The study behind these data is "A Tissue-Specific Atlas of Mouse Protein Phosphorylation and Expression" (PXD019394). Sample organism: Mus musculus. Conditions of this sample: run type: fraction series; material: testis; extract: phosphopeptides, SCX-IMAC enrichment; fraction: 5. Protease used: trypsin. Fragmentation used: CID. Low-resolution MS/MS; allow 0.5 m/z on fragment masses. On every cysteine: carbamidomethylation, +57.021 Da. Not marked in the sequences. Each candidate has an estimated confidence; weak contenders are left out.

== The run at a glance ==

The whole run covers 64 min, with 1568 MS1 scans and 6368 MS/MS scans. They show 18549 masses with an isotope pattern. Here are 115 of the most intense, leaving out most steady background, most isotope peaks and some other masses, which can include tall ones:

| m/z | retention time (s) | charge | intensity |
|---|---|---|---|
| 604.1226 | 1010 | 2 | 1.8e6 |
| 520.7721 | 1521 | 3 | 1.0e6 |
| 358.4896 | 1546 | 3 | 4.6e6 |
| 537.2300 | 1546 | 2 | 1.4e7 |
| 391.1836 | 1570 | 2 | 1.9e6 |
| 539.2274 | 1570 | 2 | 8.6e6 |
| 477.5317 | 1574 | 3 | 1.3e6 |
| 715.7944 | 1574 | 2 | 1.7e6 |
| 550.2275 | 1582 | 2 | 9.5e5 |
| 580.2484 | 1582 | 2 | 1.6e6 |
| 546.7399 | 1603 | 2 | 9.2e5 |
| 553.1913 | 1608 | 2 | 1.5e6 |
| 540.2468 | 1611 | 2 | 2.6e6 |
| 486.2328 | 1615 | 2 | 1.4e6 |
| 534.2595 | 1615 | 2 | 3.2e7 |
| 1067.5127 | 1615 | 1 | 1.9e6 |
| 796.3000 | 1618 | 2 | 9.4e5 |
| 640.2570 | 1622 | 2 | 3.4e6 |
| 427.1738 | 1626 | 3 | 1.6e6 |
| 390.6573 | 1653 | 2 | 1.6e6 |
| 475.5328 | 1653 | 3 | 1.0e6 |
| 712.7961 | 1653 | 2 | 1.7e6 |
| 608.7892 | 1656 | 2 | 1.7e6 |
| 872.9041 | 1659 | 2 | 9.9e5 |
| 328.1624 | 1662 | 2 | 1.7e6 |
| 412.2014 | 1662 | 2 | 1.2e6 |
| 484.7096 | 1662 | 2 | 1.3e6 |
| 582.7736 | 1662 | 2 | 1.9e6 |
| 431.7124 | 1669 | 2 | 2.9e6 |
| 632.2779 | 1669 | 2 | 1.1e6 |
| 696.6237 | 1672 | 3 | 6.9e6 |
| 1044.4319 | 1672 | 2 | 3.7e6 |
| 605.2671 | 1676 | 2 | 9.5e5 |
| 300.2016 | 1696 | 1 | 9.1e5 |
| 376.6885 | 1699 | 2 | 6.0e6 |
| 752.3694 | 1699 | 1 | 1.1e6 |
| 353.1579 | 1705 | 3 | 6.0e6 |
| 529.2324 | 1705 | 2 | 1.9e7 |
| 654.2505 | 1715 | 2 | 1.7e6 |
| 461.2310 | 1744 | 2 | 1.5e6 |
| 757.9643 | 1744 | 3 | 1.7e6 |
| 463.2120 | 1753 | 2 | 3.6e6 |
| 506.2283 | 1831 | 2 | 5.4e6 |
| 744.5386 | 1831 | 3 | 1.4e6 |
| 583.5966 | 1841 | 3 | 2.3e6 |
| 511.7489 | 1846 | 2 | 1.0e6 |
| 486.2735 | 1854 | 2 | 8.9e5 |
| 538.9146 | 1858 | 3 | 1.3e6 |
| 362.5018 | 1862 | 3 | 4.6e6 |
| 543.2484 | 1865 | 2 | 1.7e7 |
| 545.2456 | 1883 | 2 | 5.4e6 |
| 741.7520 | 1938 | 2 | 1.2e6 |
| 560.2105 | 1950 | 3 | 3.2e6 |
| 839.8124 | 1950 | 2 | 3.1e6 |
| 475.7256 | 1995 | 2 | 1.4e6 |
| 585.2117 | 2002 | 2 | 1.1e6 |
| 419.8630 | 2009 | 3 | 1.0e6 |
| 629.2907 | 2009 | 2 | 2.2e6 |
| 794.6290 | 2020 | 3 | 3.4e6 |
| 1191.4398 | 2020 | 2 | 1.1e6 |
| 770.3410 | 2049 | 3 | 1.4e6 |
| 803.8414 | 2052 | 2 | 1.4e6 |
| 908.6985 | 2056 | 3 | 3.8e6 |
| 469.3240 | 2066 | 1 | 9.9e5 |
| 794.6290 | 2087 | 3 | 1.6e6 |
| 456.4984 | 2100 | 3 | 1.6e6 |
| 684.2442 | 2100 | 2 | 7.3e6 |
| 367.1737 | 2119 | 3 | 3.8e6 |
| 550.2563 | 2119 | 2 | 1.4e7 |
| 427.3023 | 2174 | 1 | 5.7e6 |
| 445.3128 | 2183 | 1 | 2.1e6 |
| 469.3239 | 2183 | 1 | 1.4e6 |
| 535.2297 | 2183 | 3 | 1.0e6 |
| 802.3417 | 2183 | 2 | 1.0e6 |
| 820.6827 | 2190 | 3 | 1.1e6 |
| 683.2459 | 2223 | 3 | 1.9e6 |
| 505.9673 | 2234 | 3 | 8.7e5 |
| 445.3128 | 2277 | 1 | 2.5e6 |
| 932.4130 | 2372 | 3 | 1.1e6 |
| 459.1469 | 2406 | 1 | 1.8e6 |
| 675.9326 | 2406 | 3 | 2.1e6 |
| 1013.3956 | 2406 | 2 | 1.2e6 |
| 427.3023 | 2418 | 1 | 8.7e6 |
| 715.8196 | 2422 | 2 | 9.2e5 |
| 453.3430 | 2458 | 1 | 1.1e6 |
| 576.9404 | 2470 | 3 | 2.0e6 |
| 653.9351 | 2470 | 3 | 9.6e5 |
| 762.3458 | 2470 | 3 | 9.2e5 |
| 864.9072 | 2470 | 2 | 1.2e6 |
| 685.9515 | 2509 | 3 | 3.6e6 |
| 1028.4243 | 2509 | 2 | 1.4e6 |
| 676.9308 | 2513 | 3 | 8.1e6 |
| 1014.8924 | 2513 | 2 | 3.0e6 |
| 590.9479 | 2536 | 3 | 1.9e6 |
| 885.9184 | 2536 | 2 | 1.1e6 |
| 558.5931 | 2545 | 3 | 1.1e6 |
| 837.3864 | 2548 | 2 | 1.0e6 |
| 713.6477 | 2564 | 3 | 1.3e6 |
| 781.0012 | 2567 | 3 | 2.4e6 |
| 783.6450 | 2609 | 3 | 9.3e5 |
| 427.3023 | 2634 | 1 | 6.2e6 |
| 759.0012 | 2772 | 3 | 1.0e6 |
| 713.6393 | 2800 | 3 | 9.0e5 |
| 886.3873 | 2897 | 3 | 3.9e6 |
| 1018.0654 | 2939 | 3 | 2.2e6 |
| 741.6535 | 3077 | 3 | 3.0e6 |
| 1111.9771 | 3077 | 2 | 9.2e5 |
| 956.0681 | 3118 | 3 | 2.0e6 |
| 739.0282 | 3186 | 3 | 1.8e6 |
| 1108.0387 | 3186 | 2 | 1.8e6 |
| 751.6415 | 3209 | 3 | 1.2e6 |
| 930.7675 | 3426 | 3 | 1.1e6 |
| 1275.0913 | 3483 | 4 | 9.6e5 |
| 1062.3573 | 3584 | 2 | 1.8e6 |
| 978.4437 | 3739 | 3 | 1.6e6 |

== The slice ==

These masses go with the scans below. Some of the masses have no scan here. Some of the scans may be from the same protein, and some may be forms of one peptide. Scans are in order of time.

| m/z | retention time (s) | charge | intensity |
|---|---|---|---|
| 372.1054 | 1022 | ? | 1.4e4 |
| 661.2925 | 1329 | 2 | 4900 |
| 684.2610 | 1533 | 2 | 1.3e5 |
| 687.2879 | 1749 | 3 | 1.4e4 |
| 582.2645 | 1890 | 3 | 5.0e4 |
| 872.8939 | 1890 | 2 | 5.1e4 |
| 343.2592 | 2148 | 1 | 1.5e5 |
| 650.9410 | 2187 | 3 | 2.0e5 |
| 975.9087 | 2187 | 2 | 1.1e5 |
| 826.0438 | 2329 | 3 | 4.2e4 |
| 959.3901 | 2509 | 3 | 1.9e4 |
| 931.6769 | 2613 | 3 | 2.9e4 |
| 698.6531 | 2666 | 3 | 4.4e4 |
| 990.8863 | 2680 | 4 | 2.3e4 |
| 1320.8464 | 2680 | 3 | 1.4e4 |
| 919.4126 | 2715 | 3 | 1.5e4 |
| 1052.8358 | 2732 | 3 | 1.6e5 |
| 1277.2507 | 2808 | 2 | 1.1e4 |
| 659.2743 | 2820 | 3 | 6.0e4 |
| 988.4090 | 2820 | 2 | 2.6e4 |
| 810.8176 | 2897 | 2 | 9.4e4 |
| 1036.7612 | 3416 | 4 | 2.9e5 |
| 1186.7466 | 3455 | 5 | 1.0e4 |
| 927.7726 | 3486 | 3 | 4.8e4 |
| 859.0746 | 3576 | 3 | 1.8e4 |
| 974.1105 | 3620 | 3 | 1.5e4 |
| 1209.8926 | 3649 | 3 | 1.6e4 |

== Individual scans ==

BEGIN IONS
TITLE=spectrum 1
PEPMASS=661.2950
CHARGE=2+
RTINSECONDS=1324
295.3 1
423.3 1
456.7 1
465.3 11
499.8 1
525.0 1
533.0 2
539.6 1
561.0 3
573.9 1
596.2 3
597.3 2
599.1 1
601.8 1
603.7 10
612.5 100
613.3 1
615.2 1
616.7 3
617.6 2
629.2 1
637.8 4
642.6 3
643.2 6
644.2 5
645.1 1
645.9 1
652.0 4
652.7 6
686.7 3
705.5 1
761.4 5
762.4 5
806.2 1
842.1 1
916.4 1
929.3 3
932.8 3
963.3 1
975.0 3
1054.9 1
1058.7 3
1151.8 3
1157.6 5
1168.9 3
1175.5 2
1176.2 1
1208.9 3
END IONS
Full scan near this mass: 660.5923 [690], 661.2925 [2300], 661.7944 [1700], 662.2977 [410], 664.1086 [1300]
Candidates, best first:
- (pyro)-QNS(ph)PAGSKENVK: 0.90
Protein: Ataxin-2 (Atxn2, O70305)
What each peak is: 465.3 = y9++ | 612.5 = parent-H3PO4++ | 761.4 = y7 | 1157.6 = b11-H2O | 1175.5 = b11

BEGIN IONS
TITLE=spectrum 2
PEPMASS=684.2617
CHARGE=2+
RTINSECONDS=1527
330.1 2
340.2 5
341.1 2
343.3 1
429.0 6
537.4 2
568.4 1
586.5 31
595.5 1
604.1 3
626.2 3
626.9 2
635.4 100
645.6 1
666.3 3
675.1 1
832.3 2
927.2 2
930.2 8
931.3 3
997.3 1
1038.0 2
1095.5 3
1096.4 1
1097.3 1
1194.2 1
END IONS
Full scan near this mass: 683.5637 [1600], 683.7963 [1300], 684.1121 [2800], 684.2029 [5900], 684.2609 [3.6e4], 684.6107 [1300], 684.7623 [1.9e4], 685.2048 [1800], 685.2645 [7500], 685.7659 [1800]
Candidates, best first: unknown

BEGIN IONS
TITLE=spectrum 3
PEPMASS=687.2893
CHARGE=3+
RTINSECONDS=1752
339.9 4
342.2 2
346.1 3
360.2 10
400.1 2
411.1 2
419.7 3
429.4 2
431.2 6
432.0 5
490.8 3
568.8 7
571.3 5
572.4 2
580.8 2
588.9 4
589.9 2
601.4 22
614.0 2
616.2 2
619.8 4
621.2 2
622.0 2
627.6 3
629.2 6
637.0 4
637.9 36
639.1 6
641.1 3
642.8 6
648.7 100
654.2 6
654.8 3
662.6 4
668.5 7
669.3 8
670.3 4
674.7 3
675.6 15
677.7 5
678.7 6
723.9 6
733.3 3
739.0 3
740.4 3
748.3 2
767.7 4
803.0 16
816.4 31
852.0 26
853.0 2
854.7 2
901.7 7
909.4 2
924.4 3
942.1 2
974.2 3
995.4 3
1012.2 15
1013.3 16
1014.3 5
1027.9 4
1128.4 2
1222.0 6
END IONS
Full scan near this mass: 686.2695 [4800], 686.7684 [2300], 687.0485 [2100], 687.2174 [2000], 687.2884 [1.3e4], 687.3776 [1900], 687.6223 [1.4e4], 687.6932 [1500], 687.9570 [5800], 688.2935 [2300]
Candidates, best first:
- EEVAS(ph)EPEEAASPTT(ph)PKK: 0.45
- EEVAS(ph)EPEEAAS(ph)PTTPKK: 0.45
- EEVAS(ph)EPEEAASPT(ph)TPKK: 0.10
Protein: Nucleolar protein 56 (Nop56, Q9D6Z1)
What each peak is (top candidate): 490.8 = y9++ | 601.4 = y16+++ | 654.2 = y5 | 668.5 = y12++ | 740.4 = y7-H3PO4 | 803.0 = y15-H3PO4++ | 816.4 = y14++ | 852.0 = y15++ | 909.4 = y8

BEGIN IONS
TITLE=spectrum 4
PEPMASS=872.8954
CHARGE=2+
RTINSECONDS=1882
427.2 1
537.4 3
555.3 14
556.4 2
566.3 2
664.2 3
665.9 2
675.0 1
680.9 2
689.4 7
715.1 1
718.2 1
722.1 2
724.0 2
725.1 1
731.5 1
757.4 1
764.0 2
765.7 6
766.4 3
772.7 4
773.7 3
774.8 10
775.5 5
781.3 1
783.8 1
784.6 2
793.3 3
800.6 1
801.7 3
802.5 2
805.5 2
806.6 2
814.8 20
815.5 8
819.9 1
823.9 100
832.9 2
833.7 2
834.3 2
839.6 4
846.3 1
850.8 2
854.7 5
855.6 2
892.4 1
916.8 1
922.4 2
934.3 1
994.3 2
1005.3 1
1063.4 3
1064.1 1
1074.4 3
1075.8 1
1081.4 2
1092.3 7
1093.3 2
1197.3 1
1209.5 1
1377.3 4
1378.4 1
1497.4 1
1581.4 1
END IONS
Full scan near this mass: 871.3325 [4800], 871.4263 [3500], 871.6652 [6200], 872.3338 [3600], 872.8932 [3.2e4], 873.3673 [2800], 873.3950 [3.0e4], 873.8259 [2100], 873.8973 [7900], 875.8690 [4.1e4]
Candidates, best first:
- TVS(ph)PAKEETS(ph)PPLTK: 0.90
- TVS(ph)PAKEET(ph)SPPLTK: 0.05
Protein: Treslin (Ticrr, Q8BQ33)
What each peak is (top candidate): 537.4 = y5-H2O | 555.3 = y5 | 556.4 = y5 isotope | 566.3 = b6-H3PO4 | 664.2 = b6 | 689.4 = y12++ | 772.7 = y13++ | 793.3 = b7 | 823.9 = parent-H3PO4++ | 1063.4 = y9-H2O | 1081.4 = y9 | 1092.3 = b10-H3PO4 | 1093.3 = b10-H3PO4 isotope

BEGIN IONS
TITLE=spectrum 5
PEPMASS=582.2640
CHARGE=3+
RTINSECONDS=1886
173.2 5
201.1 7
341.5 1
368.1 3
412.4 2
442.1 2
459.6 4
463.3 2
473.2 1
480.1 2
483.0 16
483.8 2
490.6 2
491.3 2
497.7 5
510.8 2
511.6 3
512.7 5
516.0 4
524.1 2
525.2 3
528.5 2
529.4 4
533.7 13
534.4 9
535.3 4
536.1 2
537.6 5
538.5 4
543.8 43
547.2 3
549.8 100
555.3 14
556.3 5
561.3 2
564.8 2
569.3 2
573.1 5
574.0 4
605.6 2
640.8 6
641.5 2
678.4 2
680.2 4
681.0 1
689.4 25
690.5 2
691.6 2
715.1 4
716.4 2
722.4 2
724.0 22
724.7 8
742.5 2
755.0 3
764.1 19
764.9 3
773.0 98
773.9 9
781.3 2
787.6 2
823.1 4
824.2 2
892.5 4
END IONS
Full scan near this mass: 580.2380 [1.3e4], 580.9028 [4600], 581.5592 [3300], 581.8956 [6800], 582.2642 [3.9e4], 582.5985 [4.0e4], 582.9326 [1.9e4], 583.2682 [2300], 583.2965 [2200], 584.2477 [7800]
Same neutral mass as scan 4, in a different charge state and at about the same time. Recurring here: that scan's y5, y12++ and y13++.
Candidates, best first:
- TVS(ph)PAKEETS(ph)PPLTK: 0.95
Protein: Treslin (Ticrr, Q8BQ33)
What each peak is: 173.2 = a2 | 201.1 = b2 | 368.1 = b3 | 483.0 = y13-H3PO4+++ | 549.8 = parent-H3PO4+++ | 555.3 = y5 | 689.4 = y12++ | 724.0 = y13-H3PO4++ | 764.1 = y13-H2O++ | 773.0 = y13++

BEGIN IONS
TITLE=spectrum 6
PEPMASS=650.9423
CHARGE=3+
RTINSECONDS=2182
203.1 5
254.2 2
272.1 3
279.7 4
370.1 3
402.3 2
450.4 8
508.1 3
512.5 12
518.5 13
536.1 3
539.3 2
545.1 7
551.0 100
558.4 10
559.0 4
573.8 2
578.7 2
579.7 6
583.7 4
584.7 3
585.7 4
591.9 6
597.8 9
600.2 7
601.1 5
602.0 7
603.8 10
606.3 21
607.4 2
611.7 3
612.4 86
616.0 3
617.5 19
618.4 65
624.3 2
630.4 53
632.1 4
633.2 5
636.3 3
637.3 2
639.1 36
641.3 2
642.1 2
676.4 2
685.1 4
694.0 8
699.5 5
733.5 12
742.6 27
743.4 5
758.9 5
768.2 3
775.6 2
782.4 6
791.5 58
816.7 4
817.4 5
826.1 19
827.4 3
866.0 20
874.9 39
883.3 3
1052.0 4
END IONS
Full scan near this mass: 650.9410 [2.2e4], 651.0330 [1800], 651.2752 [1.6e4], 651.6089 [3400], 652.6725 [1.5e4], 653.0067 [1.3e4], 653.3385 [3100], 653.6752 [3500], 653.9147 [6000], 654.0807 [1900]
Candidates, best first:
- TTS(ph)PSSDT(ph)DLLDRPASK: 0.45
- TTS(ph)PSS(ph)DTDLLDRPASK: 0.40
- TTS(ph)PS(ph)SDTDLLDRPASK: 0.10
Protein: PHD finger protein 12 (Phf12, Q5SPL2)
What each peak is (top candidate): 203.1 = b2 | 272.1 = b3-H3PO4 | 370.1 = b3 | 402.3 = y4 | 450.4 = y8++ | 536.1 = b5-H2O | 551.0 = y15-H3PO4+++ | 558.4 = y5 | 617.5 = y16+++ | 618.4 = parent-H3PO4+++ | 641.3 = b6 | 694.0 = y13-H3PO4++ | 699.5 = y12++ | 742.6 = y14-H3PO4++ or y13++ | 791.5 = y14++ | 826.1 = y15-H3PO4++ | 866.0 = y15-H2O++ | 874.9 = y15++

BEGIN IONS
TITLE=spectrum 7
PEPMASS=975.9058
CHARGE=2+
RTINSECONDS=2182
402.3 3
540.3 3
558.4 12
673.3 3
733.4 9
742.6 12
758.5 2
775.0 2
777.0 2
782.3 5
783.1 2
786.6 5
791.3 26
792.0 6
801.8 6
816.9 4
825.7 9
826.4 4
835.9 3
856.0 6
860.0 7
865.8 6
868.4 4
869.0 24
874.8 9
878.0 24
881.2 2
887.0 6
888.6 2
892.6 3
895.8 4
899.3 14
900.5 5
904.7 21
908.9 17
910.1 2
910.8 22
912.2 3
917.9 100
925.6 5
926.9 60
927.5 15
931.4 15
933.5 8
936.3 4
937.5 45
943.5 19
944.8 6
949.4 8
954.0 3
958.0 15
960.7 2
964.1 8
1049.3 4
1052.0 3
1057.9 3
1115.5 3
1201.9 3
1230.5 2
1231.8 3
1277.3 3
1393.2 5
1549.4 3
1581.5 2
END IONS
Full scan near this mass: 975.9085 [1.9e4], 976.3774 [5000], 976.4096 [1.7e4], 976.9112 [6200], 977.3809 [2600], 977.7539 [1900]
Candidates, best first:
- TTS(ph)PSS(ph)DTDLLDRPASK: 0.50
- TTS(ph)PS(ph)SDTDLLDRPASK: 0.35
- TTSPS(ph)S(ph)DTDLLDRPASK: 0.10
Protein: PHD finger protein 12 (Phf12, Q5SPL2)
What each peak is (top candidate): 402.3 = y4 | 540.3 = y5-H2O | 558.4 = y5 | 673.3 = y6 | 742.6 = y14-H3PO4++ | 775.0 = b14-H3PO4++ | 786.6 = y7 | 791.3 = y14++ | 874.8 = y15++ | 899.3 = y8 | 925.6 = y16++ | 926.9 = parent-H3PO4++ | 937.5 = b8 | 1115.5 = y10

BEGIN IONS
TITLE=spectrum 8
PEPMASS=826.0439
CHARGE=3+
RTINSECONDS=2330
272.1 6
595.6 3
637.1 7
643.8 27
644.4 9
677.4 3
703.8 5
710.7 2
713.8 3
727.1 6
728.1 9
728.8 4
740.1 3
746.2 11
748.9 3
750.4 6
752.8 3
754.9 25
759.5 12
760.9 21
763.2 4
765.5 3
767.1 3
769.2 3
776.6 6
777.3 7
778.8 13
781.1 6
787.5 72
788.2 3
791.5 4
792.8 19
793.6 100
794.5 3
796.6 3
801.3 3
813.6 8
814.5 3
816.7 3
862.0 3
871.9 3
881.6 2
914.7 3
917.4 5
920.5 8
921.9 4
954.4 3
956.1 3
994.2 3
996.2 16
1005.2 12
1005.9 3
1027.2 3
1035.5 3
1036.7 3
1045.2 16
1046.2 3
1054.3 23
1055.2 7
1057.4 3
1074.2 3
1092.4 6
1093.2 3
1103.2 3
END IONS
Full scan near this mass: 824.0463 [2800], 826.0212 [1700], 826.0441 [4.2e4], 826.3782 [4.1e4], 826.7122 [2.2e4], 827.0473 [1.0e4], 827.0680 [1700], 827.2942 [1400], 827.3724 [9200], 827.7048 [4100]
Candidates, best first:
- TVS(ph)PAKEETS(ph)PPLTKLPST(ph)PR: 0.60
- T(ph)VSPAKEETS(ph)PPLTKLPST(ph)PR: 0.15
- TVS(ph)PAKEETS(ph)PPLTKLPS(ph)TPR: 0.15
- none of these: 0.10
Protein: Treslin (Ticrr, Q8BQ33)
What each peak is (top candidate): 272.1 = y2 | 637.1 = y5 | 643.8 = y11++ or b12-H3PO4++ | 728.8 = y13-H3PO4++ | 750.4 = y6 | 759.5 = y19+++ | 793.6 = parent-H3PO4+++ | 881.6 = y8-H3PO4 | 1054.3 = b19-H3PO4++

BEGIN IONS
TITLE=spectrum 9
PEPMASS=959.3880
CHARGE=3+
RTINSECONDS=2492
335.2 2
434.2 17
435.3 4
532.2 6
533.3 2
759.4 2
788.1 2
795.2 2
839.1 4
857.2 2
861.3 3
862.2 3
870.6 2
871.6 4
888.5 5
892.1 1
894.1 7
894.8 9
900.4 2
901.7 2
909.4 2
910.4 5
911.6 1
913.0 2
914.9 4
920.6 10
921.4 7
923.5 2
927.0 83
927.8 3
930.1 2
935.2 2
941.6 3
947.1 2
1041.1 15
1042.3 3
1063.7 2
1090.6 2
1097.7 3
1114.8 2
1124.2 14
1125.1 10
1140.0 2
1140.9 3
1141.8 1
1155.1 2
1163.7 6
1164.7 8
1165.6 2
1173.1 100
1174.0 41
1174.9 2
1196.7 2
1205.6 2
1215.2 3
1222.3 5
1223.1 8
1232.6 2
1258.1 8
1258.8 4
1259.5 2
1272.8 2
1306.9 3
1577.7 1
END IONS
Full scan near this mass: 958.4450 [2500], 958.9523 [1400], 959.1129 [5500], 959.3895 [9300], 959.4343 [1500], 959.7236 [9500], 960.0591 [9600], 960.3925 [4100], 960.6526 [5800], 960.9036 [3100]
Candidates, best first:
- S(ph)PPAVPS(ph)PPSSTDHSSQFANFNDSSR: 0.95
Protein: Probable helicase with zinc finger domain (Helz, Q6DFV5)
What each peak is: 335.2 = b4-H3PO4 | 434.2 = b5-H3PO4 | 435.3 = b5-H3PO4 isotope | 532.2 = b5 | 533.3 = b5 isotope | 759.4 = b14++ | 861.3 = b17-H3PO4++ | 927.0 = parent-H3PO4+++ | 1041.1 = y19++ | 1124.2 = y21-H3PO4++ or y20++ | 1140.9 = b21-H2O++ | 1173.1 = y21++ | 1258.1 = y23++ | 1259.5 = b24-H3PO4++ | 1306.9 = y24++

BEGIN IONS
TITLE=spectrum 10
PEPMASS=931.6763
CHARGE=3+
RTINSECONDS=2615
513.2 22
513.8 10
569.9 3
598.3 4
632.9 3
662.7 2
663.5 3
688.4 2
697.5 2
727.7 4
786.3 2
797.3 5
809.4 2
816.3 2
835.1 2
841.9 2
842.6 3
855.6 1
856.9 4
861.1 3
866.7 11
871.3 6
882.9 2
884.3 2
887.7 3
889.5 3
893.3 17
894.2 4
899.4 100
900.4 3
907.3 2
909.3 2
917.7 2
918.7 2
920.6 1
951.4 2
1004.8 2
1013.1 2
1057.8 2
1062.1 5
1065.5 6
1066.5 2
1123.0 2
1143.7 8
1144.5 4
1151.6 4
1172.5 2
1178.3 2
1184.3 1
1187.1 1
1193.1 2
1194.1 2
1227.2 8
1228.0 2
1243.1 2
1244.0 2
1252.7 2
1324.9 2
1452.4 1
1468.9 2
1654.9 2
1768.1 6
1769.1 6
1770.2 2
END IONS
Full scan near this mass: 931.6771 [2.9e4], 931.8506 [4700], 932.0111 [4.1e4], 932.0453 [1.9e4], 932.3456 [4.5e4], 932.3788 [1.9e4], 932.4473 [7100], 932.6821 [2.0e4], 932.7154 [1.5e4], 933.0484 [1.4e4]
Candidates, best first:
- (pyro)-QAS(ph)ASYDS(ph)EEEEEGLPMSYDEKR: 0.50
- (pyro)-QASAS(ph)YDS(ph)EEEEEGLPMSYDEKR: 0.45
Protein: Bromodomain-containing protein 3 (Brd3, Q8K2F0)
What each peak is (top candidate): 513.2 = y8++ | 569.9 = y9++ | 598.3 = y10++ | 662.7 = y11++ | 727.7 = y12++ | 797.3 = y6 | 871.3 = y21+++ | 899.4 = parent-H3PO4+++ | 1062.1 = y17++ | 1143.7 = y18++

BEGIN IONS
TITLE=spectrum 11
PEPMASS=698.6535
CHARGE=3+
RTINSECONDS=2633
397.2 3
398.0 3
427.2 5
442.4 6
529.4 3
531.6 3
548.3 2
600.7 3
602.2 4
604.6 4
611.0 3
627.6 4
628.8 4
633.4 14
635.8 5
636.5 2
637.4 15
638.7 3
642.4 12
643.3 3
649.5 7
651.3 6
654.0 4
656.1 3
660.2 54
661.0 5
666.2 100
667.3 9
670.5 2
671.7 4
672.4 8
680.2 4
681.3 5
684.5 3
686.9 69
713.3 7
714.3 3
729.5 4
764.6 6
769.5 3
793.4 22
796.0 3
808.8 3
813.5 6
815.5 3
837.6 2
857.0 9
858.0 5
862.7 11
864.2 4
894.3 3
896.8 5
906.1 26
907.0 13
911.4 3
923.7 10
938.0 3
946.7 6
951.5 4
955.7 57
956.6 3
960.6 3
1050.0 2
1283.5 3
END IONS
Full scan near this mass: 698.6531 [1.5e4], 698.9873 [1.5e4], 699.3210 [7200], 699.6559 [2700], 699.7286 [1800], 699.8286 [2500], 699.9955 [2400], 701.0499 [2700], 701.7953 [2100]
Candidates, best first:
- AIVSPFHS(ph)PPSTPSS(ph)PGIR: 0.55
- AIVSPFHS(ph)PPSTPS(ph)SPGIR: 0.30
- none of these: 0.15
Protein: CapZ-interacting protein (Rcsd1, Q3UZA1)
What each peak is (top candidate): 602.2 = b12-H3PO4++ | 637.4 = y17+++ | 642.4 = b12-H2O++ or y18-H3PO4+++ | 666.2 = parent-H3PO4+++ | 671.7 = y12++ | 793.4 = y7 | 813.5 = y15-H3PO4++ | 857.0 = y16-H3PO4++ | 862.7 = y15++ | 894.3 = y8 | 906.1 = y16++ | 911.4 = b18-H3PO4++ | 955.7 = y17++ | 960.6 = b18++

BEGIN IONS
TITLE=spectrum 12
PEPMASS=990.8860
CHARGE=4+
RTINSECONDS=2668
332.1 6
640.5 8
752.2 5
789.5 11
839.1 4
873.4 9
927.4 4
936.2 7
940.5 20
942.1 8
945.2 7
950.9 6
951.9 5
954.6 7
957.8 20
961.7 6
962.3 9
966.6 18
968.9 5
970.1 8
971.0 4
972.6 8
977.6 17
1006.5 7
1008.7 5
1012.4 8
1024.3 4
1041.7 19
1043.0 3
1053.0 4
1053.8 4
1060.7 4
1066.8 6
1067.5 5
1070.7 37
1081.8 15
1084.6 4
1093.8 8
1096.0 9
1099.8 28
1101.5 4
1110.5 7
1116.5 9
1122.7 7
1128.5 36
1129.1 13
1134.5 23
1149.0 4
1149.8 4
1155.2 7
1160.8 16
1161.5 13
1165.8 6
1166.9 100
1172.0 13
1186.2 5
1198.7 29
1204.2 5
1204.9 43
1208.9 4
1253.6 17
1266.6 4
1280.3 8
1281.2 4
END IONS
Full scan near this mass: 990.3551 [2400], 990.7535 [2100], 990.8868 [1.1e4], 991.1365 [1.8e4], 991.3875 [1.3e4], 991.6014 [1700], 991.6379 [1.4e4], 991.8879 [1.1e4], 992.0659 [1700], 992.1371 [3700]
Candidates, best first:
- DSFIDSSSS(ph)SSNCT(ph)SGSSKTNSPSIS(ph)PSMLSNAEHK: 0.10
- DSFIDSSSS(ph)SSNCTSGS(ph)SKTNSPSISPS(ph)MLSNAEHK: 0.10
- DSFIDSSSS(ph)SSNCTSGSS(ph)KTNSPSISPS(ph)MLSNAEHK: 0.10
- DSFIDSSSS(ph)SSNCTS(ph)GSSKTNSPSISPS(ph)MLSNAEHK: 0.05
- none of these: 0.65
Protein: Ataxin-2 (Atxn2, O70305), if the peptide is right
What each peak is (top candidate): 332.1 = b3-H2O | 789.5 = y14++ | 940.5 = y17++ | 966.6 = parent-H3PO4++++ | 977.6 = b18++ | 1006.5 = b9 | 1041.7 = b19++ or y28+++ | 1070.7 = y29+++ | 1099.8 = y30+++ or b21-H3PO4++ | 1128.5 = y31+++ | 1149.0 = b21++ | 1166.9 = y32+++ | 1204.9 = y33+++ | 1253.6 = y34+++ | 1280.3 = y11 | 1281.2 = y11 isotope

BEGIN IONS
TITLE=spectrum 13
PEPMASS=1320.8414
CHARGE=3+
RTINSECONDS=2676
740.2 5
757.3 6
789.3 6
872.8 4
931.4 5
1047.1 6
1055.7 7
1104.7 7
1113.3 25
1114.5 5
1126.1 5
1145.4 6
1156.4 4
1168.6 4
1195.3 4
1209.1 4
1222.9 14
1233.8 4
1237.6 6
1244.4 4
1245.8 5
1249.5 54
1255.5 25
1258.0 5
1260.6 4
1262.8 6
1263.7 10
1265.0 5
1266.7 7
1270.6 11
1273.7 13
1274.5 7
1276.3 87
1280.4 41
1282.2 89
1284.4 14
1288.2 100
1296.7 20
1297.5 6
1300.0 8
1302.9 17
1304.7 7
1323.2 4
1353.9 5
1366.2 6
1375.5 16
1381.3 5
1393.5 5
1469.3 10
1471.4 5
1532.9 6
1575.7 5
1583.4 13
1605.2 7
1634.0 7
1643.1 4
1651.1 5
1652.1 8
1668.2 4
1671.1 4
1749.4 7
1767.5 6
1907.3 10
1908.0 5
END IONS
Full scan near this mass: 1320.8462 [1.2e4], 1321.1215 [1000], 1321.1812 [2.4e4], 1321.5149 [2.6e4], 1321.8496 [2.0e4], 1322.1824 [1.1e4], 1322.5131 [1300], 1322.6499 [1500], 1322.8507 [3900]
Candidates, best first:
- DSFIDSSSSSSNCTSGS(ph)SKTNS(ph)PSIS(ph)PSMLSNAEHK: 0.15
- DSFIDSSSSSSNCTSGSS(ph)KTNS(ph)PSIS(ph)PSMLSNAEHK: 0.15
- DSFIDSSSSSS(ph)NCTSGSSKTNS(ph)PSIS(ph)PSMLSNAEHK: 0.10
- DSFIDSSSSS(ph)SNCTSGSSKTNS(ph)PSIS(ph)PSMLSNAEHK: 0.05
- none of these: 0.55
Protein: Ataxin-2 (Atxn2, O70305), if the peptide is right
What each peak is (top candidate): 931.4 = y17-H3PO4++ | 1113.3 = y10 | 1263.7 = y11-NH3 | 1280.4 = y11 | 1284.4 = b24++ | 1288.2 = parent-H3PO4+++ | 1375.5 = b26-H3PO4++ or y12-H2O | 1393.5 = y12 | 1469.3 = y27-H3PO4++ | 1532.9 = b29-H3PO4++ | 1605.2 = y29++ | 1908.0 = b35++

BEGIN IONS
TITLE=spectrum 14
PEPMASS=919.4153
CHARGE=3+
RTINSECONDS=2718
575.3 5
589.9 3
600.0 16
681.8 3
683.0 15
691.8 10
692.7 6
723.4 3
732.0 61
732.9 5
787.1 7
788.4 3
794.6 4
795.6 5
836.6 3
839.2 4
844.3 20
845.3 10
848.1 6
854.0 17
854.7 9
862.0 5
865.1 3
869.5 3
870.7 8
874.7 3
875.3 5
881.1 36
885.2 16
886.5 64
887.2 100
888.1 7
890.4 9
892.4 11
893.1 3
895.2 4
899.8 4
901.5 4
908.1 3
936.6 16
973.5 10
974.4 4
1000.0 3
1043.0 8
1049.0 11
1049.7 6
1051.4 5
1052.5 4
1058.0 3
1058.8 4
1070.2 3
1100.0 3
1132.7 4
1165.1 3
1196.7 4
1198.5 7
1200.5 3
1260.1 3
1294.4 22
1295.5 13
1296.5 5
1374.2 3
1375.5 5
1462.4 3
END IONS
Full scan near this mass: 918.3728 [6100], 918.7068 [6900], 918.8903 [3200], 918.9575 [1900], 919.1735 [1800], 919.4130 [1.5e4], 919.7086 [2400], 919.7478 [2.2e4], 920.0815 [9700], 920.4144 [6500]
Candidates, best first:
- LHLES(ph)PQPSPQPS(ph)PQGAGNVDVWR: 0.95
Protein: Cdc42 effector protein 2 (Cdc42ep2, Q8JZX9)
What each peak is: 575.3 = y4 | 600.0 = y11++ | 683.0 = y13-H3PO4++ or y12++ | 732.0 = y13++ | 788.4 = y6 | 844.3 = y15++ | 885.2 = b7 | 887.2 = parent-H3PO4+++ | 892.4 = b15++ | 936.6 = y17++ | 973.5 = y9 | 974.4 = y9 isotope | 1000.0 = y19-H3PO4++ | 1049.0 = y19++ | 1051.4 = b9-H2O | 1052.5 = b9-H2O isotope | 1100.0 = b21-H3PO4++ | 1294.4 = b11 | 1295.5 = b11 isotope | 1462.4 = y13

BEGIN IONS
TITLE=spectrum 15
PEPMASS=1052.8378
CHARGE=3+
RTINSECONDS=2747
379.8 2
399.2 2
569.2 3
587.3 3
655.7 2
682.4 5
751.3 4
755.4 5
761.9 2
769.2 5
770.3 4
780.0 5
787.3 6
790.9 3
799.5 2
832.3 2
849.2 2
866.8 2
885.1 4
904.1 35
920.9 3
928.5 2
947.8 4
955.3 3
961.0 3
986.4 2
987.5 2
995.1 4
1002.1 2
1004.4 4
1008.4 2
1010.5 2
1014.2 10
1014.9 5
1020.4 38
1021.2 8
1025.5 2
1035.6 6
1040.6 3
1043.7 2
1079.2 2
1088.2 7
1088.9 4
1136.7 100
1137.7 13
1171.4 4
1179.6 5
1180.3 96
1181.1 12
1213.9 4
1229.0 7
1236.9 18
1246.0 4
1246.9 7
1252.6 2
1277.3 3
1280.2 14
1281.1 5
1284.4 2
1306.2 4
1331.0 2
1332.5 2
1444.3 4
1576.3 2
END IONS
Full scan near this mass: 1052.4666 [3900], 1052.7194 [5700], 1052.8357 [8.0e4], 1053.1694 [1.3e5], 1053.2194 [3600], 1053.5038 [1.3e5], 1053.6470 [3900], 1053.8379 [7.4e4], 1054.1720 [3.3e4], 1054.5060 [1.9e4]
Candidates, best first:
- TVS(ph)ETSLSPAPSLPEAAQRPEEPVPEAMR: 0.70
- T(ph)VSETSLSPAPSLPEAAQRPEEPVPEAMR: 0.25
Protein: Ras-associating and dilute domain-containing protein (Radil, Q69Z89)
What each peak is (top candidate): 399.2 = b4-H3PO4 | 587.3 = b6-H3PO4 | 755.4 = y13++ | 790.9 = y14++ | 799.5 = y7 | 904.1 = y16++ | 928.5 = y8 | 1020.4 = parent-H3PO4+++ | 1040.6 = y9-NH3 | 1088.2 = y20++ | 1136.7 = y21++ | 1180.3 = y22++ | 1236.9 = y23++ | 1252.6 = b13-H3PO4 | 1277.3 = b25-H3PO4++ | 1280.2 = y24++ | 1332.5 = b13-H2O

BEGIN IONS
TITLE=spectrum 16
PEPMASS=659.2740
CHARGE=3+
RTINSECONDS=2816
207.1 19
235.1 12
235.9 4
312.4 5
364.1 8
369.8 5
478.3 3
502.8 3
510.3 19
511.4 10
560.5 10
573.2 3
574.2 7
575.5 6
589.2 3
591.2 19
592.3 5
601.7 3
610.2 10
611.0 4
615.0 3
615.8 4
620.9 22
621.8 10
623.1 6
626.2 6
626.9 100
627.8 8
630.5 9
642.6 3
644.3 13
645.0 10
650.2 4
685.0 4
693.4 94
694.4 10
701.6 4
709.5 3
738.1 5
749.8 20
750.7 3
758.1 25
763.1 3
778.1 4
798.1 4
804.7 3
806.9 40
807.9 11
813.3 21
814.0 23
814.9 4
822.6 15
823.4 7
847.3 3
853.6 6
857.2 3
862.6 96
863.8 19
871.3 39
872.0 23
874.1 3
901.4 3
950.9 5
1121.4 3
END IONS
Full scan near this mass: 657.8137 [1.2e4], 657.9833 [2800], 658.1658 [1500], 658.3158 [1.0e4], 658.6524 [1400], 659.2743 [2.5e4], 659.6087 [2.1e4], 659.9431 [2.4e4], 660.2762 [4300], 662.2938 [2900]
Candidates, best first:
- SFENIS(ph)VDS(ph)VDLPHEK: 0.99
Protein: Rho GTPase-activating protein 29 (Arhgap29, Q8CGF1)
What each peak is: 207.1 = a2 or y3++ | 235.1 = b2 | 364.1 = b3 | 369.8 = y6++ | 502.8 = y8++ | 510.3 = y4 | 560.5 = y9++ | 573.2 = b5-H2O | 574.2 = b5-NH3 | 591.2 = b5 | 592.3 = b5 isotope | 610.2 = y10++ | 626.9 = parent-H3PO4+++ | 630.5 = y15+++ | 644.3 = y11-H3PO4++ | 693.4 = y11++ | 749.8 = y12++ | 758.1 = b6 | 806.9 = y13++ | 822.6 = y14-H3PO4++ | 857.2 = b7 | 871.3 = y14++

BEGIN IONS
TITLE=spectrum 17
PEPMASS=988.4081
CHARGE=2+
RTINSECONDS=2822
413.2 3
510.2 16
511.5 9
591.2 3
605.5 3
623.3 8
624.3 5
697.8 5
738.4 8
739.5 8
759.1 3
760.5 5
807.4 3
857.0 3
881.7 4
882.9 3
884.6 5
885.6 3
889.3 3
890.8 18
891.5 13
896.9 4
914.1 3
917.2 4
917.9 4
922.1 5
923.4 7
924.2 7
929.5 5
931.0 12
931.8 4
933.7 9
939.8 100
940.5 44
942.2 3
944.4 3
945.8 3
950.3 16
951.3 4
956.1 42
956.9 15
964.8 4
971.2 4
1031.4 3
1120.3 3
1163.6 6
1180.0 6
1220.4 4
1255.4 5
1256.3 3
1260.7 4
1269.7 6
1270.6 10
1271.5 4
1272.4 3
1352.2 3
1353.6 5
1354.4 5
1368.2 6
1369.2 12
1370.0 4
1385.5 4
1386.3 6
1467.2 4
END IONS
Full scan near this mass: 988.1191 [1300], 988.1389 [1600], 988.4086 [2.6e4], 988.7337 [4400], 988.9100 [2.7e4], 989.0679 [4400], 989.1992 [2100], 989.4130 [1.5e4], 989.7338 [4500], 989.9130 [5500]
Candidates, best first:
- SFENIS(ph)VDS(ph)VDLPHEK: 0.80
- S(ph)FENISVDS(ph)VDLPHEK: 0.10
- S(ph)FENIS(ph)VDSVDLPHEK: 0.05
Protein: Rho GTPase-activating protein 29 (Arhgap29, Q8CGF1)
What each peak is (top candidate): 413.2 = y3 | 510.2 = y4 | 591.2 = b5 | 623.3 = y5 | 738.4 = y6 | 939.8 = parent-H3PO4++ | 944.4 = a8 | 1220.4 = b10-H2O | 1255.4 = b11-H3PO4 | 1256.3 = b11-H3PO4 isotope | 1353.6 = b11 | 1385.5 = y11

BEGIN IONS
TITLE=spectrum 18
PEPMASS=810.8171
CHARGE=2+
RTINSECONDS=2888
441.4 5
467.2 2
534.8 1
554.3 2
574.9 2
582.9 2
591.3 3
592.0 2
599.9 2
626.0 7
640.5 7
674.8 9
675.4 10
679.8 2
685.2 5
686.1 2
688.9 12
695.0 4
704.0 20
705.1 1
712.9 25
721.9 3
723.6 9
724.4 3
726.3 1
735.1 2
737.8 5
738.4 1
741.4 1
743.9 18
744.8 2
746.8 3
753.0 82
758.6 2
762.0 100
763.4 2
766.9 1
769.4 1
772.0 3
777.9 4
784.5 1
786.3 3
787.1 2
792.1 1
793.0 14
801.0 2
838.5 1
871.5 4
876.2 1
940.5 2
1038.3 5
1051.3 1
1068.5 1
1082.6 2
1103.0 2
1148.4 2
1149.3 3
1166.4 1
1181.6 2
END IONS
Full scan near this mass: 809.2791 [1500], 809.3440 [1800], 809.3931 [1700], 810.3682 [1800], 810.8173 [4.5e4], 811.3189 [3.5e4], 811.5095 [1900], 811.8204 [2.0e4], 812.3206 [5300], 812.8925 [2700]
Candidates, best first:
- SSS(ph)IQS(ph)WMLHER: 0.70
- S(ph)SSIQS(ph)WMLHER: 0.20
- SS(ph)SIQS(ph)WMLHER: 0.05
Protein: Ott protein (Ott, Q62012)
What each peak is (top candidate): 441.4 = y3 | 554.3 = y4 | 591.3 = y9-H3PO4++ | 640.5 = y9++ | 674.8 = b11-H3PO4++ or y10-H3PO4++ | 685.2 = y5 | 686.1 = y5 isotope | 723.6 = y10++ or b11++ | 762.0 = parent-H3PO4++ | 871.5 = y6 | 940.5 = y7-H3PO4 | 1038.3 = y7 | 1068.5 = y8-H3PO4 | 1148.4 = y8-H2O | 1181.6 = y9-H3PO4

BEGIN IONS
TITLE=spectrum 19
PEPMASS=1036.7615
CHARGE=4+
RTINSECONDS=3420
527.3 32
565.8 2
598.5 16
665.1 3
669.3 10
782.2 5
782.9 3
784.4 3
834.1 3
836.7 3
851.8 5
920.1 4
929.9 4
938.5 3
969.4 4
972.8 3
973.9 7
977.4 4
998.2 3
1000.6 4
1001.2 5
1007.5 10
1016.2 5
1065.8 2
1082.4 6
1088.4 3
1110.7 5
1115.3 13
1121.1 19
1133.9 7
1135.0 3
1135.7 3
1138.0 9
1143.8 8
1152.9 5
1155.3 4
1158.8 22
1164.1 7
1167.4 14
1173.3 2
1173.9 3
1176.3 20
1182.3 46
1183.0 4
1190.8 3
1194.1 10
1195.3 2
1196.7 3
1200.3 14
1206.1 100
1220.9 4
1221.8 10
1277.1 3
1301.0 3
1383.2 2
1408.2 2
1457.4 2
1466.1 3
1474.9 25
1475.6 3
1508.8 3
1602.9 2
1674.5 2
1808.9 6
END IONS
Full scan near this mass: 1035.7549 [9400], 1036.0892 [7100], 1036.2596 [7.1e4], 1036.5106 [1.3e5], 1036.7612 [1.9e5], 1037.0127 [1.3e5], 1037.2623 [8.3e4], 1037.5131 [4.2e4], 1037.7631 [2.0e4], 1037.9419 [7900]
Candidates, best first:
- SS(ph)PPRPQPPPPLLGTVSSPSSS(ph)PTHLWPSEVIAAPPSAR as its M+2 isotope: 0.25
- SS(ph)PPRPQPPPPLLGTVSSPSSSPTHLWPS(ph)EVIAAPPSAR as its M+2 isotope: 0.10
- S(ph)SPPRPQPPPPLLGTVSSPSSS(ph)PTHLWPSEVIAAPPSAR as its M+2 isotope: 0.10
- SS(ph)PPRPQPPPPLLGTVSSPSS(ph)SPTHLWPSEVIAAPPSAR as its M+2 isotope: 0.05
- none of these: 0.50
Protein: Protein FAM117B (Fam117b, Q3U3E2), if the peptide is right
What each peak is (top candidate): 527.3 = y5 | 598.5 = y6 | 669.3 = y7 | 1007.5 = b9-NH3 or y30-H3PO4+++ | 1121.1 = b31+++ | 1158.8 = b32+++ | 1182.3 = b33+++ | 1206.1 = b23++ or b34+++ | 1474.9 = b27++ | 1602.9 = b15

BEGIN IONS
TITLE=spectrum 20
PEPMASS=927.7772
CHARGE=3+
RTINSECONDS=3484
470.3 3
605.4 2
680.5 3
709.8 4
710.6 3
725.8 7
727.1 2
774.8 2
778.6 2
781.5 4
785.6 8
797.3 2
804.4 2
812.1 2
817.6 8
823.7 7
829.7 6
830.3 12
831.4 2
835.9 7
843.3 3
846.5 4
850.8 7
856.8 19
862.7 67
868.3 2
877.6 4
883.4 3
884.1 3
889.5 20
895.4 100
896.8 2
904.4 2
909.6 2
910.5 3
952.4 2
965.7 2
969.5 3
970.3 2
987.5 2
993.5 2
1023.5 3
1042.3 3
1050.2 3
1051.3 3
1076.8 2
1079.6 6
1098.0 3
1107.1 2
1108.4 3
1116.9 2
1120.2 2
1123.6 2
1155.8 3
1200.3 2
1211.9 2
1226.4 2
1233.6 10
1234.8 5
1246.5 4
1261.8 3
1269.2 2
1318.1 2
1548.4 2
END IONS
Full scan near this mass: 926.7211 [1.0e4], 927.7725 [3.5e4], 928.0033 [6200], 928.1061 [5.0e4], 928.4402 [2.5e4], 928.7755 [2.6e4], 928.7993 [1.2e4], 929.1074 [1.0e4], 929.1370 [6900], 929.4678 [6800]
Candidates, best first:
- SQS(ph)S(ph)SQFRS(ph)QGKPIELTPLPLLK: 0.20
- SQS(ph)SS(ph)QFRS(ph)QGKPIELTPLPLLK: 0.15
- SQS(ph)S(ph)S(ph)QFRSQGKPIELTPLPLLK: 0.15
- S(ph)QSS(ph)SQFRS(ph)QGKPIELTPLPLLK: 0.10
- none of these: 0.40
Protein: Serine/threonine-protein phosphatase 2A 56 kDa regulatory subunit epsilon isoform (Ppp2r5e, Q61151), if the peptide is right
What each peak is (top candidate): 470.3 = y4 | 680.5 = y6 | 725.8 = b12-H3PO4++ | 781.5 = y7 | 877.6 = y8-NH3 | 895.4 = parent-H3PO4+++ | 1200.3 = y20++ | 1233.6 = y11 | 1261.8 = b21++

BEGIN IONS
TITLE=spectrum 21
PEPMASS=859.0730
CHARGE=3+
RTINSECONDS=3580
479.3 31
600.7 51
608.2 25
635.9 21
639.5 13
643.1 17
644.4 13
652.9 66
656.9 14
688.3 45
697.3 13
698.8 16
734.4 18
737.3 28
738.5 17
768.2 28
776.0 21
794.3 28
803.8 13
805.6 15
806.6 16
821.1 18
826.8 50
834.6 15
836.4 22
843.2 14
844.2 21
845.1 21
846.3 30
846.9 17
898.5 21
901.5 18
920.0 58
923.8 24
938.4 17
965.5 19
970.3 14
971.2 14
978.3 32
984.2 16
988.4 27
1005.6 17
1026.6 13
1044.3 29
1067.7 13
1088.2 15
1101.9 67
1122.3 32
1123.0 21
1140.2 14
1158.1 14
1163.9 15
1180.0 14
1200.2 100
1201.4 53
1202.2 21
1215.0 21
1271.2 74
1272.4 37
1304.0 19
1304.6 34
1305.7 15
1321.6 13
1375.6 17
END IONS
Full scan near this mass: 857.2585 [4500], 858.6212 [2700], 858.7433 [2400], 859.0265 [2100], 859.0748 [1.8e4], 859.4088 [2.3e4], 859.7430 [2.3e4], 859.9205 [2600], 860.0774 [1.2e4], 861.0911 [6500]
Candidates, best first:
- MLCEQYYLVAPELEVEEFNAK: 0.90
Protein: [Pyruvate dehydrogenase (acetyl-transferring)] kinase isozyme 3, mitochondrial (Pdk3, Q922H2)
What each peak is: 479.3 = y4 | 600.7 = b9++ | 608.2 = y5 | 652.9 = y11++ | 688.3 = y12++ | 737.3 = y6 | 738.5 = y6 isotope | 794.3 = y14++ | 836.4 = y7 | 920.0 = b15++ | 965.5 = y8 | 970.3 = b7-H2O | 988.4 = b7 | 1122.3 = b18++ | 1180.0 = b19++ | 1215.0 = b20++ | 1304.6 = y11 | 1305.7 = y11 isotope | 1375.6 = y12

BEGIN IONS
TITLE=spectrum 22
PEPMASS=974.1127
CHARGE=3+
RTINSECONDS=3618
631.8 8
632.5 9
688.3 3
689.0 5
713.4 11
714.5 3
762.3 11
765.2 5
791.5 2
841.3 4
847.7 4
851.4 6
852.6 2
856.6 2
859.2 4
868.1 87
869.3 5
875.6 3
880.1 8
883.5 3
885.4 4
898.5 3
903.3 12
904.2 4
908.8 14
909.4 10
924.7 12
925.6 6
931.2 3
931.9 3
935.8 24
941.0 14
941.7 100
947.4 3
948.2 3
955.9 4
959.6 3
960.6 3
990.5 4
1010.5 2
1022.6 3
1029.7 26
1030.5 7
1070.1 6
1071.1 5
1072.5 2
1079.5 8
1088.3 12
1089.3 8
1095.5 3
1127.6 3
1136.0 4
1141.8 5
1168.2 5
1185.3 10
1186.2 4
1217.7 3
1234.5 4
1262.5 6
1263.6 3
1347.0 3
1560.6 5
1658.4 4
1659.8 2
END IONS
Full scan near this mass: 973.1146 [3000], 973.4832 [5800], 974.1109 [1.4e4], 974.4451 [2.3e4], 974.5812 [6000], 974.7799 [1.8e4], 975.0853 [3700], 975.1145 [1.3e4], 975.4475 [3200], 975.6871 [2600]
Candidates, best first:
- S(ph)PASESGS(ph)PLLPDFLPAENGGFLSSKR: 0.60
- SPAS(ph)ESGS(ph)PLLPDFLPAENGGFLSSKR: 0.15
- S(ph)PASES(ph)GSPLLPDFLPAENGGFLSSKR: 0.10
- none of these: 0.15
Protein: Bridge-like lipid transfer protein family member 3B (Bltp3b, A2RSJ4)
What each peak is (top candidate): 631.8 = y12++ | 688.3 = y13++ | 762.3 = y14++ | 765.2 = b8-H3PO4 | 851.4 = y8 | 852.6 = y8 isotope | 868.1 = y16++ | 924.7 = y17++ | 941.7 = parent-H3PO4+++ | 1029.7 = y19++ | 1088.3 = b11-H3PO4 | 1089.3 = b11-H3PO4 isotope | 1141.8 = y21++ | 1185.3 = y22++ | 1560.6 = b15-H3PO4

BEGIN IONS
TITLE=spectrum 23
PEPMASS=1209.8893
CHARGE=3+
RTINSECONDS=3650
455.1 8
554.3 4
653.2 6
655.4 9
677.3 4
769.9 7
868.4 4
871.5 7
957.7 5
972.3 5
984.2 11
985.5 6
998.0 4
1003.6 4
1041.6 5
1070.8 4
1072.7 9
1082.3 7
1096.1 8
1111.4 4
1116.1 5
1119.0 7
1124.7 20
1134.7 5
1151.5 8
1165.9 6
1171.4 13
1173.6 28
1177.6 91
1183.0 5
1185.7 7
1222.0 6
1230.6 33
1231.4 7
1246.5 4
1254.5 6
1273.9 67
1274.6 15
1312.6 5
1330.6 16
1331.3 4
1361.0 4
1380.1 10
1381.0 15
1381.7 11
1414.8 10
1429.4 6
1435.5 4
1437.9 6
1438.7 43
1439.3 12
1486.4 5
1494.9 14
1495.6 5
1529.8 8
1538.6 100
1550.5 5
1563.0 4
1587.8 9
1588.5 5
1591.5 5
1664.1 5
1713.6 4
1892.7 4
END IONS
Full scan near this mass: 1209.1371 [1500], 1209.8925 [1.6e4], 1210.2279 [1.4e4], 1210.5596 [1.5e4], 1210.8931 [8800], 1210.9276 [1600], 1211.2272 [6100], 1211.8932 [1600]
Candidates, best first:
- SAS(ph)QVSLDTLSLDSMVLEEQAESDGSDSHVLLGK: 0.60
- S(ph)ASQVSLDTLSLDSMVLEEQAESDGSDSHVLLGK: 0.25
Protein: Bridge-like lipid transfer protein family member 3B (Bltp3b, A2RSJ4)
What each peak is (top candidate): 455.1 = b5-H3PO4 | 655.4 = b7-H3PO4 | 871.5 = b9-H3PO4 | 957.7 = y18++ | 998.0 = y19-H2O++ | 1072.7 = y20++ | 1116.1 = y21++ | 1124.7 = y32-H3PO4+++ | 1173.6 = y22++ | 1177.6 = parent-H3PO4+++ | 1230.6 = y23++ | 1273.9 = y24++ | 1330.6 = y25++ | 1381.0 = y26++ or b26++ | 1414.8 = y14 | 1494.9 = y28++ | 1538.6 = y29++ | 1587.8 = y30++ | 1664.1 = b32-H3PO4++

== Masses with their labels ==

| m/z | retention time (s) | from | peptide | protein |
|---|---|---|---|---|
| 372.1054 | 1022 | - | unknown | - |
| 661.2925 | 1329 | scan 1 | (pyro)-QNS(ph)PAGSKENVK | Atxn2 |
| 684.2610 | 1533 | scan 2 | unknown | - |
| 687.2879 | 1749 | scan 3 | EEVAS(ph)EPEEAASPTT(ph)PKK (site uncertain) | Nop56 |
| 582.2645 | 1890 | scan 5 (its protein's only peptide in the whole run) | TVS(ph)PAKEETS(ph)PPLTK | Ticrr (rests on one peptide) |
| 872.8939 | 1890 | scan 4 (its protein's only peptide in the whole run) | TVS(ph)PAKEETS(ph)PPLTK (site uncertain) | Ticrr (rests on one peptide) |
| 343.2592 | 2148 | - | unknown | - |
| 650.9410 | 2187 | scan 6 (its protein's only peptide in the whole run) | TTS(ph)PSSDT(ph)DLLDRPASK (site uncertain) | Phf12 (rests on one peptide) |
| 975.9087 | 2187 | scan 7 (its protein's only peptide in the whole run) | TTS(ph)PSS(ph)DTDLLDRPASK (site uncertain) | Phf12 (rests on one peptide) |
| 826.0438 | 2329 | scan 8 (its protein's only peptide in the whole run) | TVS(ph)PAKEETS(ph)PPLTKLPST(ph)PR (site uncertain) | Ticrr (rests on one peptide) |
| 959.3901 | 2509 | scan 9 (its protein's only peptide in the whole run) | S(ph)PPAVPS(ph)PPSSTDHSSQFANFNDSSR | Helz (rests on one peptide) |
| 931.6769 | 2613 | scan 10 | (pyro)-QAS(ph)ASYDS(ph)EEEEEGLPMSYDEKR (site uncertain) | Brd3 |
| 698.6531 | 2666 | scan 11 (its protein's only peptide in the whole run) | AIVSPFHS(ph)PPSTPSS(ph)PGIR (site uncertain) | Rcsd1 (rests on one peptide) |
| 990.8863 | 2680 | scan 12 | DSFIDSSSS(ph)SSNCT(ph)SGSSKTNSPSIS(ph)PSMLSNAEHK (only a guess) | Atxn2, if the peptide is right |
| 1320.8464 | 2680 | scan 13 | DSFIDSSSSSSNCTSGS(ph)SKTNS(ph)PSIS(ph)PSMLSNAEHK (only a guess) | Atxn2, if the peptide is right |
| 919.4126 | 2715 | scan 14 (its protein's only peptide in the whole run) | LHLES(ph)PQPSPQPS(ph)PQGAGNVDVWR | Cdc42ep2 (rests on one peptide) |
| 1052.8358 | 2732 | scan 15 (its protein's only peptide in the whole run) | TVS(ph)ETSLSPAPSLPEAAQRPEEPVPEAMR (site uncertain) | Radil (rests on one peptide) |
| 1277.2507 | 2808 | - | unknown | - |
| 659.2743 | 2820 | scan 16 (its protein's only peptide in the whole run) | SFENIS(ph)VDS(ph)VDLPHEK | Arhgap29 (rests on one peptide) |
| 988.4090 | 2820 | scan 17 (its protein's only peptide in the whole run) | SFENIS(ph)VDS(ph)VDLPHEK (site uncertain) | Arhgap29 (rests on one peptide) |
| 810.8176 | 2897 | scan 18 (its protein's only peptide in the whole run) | SSS(ph)IQS(ph)WMLHER (site uncertain) | Ott (rests on one peptide) |
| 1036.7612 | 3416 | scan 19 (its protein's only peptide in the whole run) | SS(ph)PPRPQPPPPLLGTVSSPSSS(ph)PTHLWPSEVIAAPPSAR as its M+2 isotope (only a guess) | Fam117b, if the peptide is right (rests on one peptide) |
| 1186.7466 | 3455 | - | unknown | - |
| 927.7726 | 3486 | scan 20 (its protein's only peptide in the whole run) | SQS(ph)S(ph)SQFRS(ph)QGKPIELTPLPLLK (only a guess) | Ppp2r5e, if the peptide is right (rests on one peptide) |
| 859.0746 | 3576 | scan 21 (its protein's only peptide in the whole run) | MLCEQYYLVAPELEVEEFNAK | Pdk3 (rests on one peptide) |
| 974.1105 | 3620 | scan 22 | S(ph)PASESGS(ph)PLLPDFLPAENGGFLSSKR (site uncertain) | Bltp3b |
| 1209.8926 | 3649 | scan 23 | SAS(ph)QVSLDTLSLDSMVLEEQAESDGSDSHVLLGK (site uncertain) | Bltp3b |

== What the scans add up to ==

- Scans 4, 5 and 8: 2 peptides of Treslin (Ticrr, Q8BQ33). These scans cover residues 1178-1198 of its 1889 residues.
- Scans 22 and 23: 2 peptides of Bridge-like lipid transfer protein family member 3B (Bltp3b, A2RSJ4). These scans cover residues 883-909 and 1106-1139 of its 1457 residues.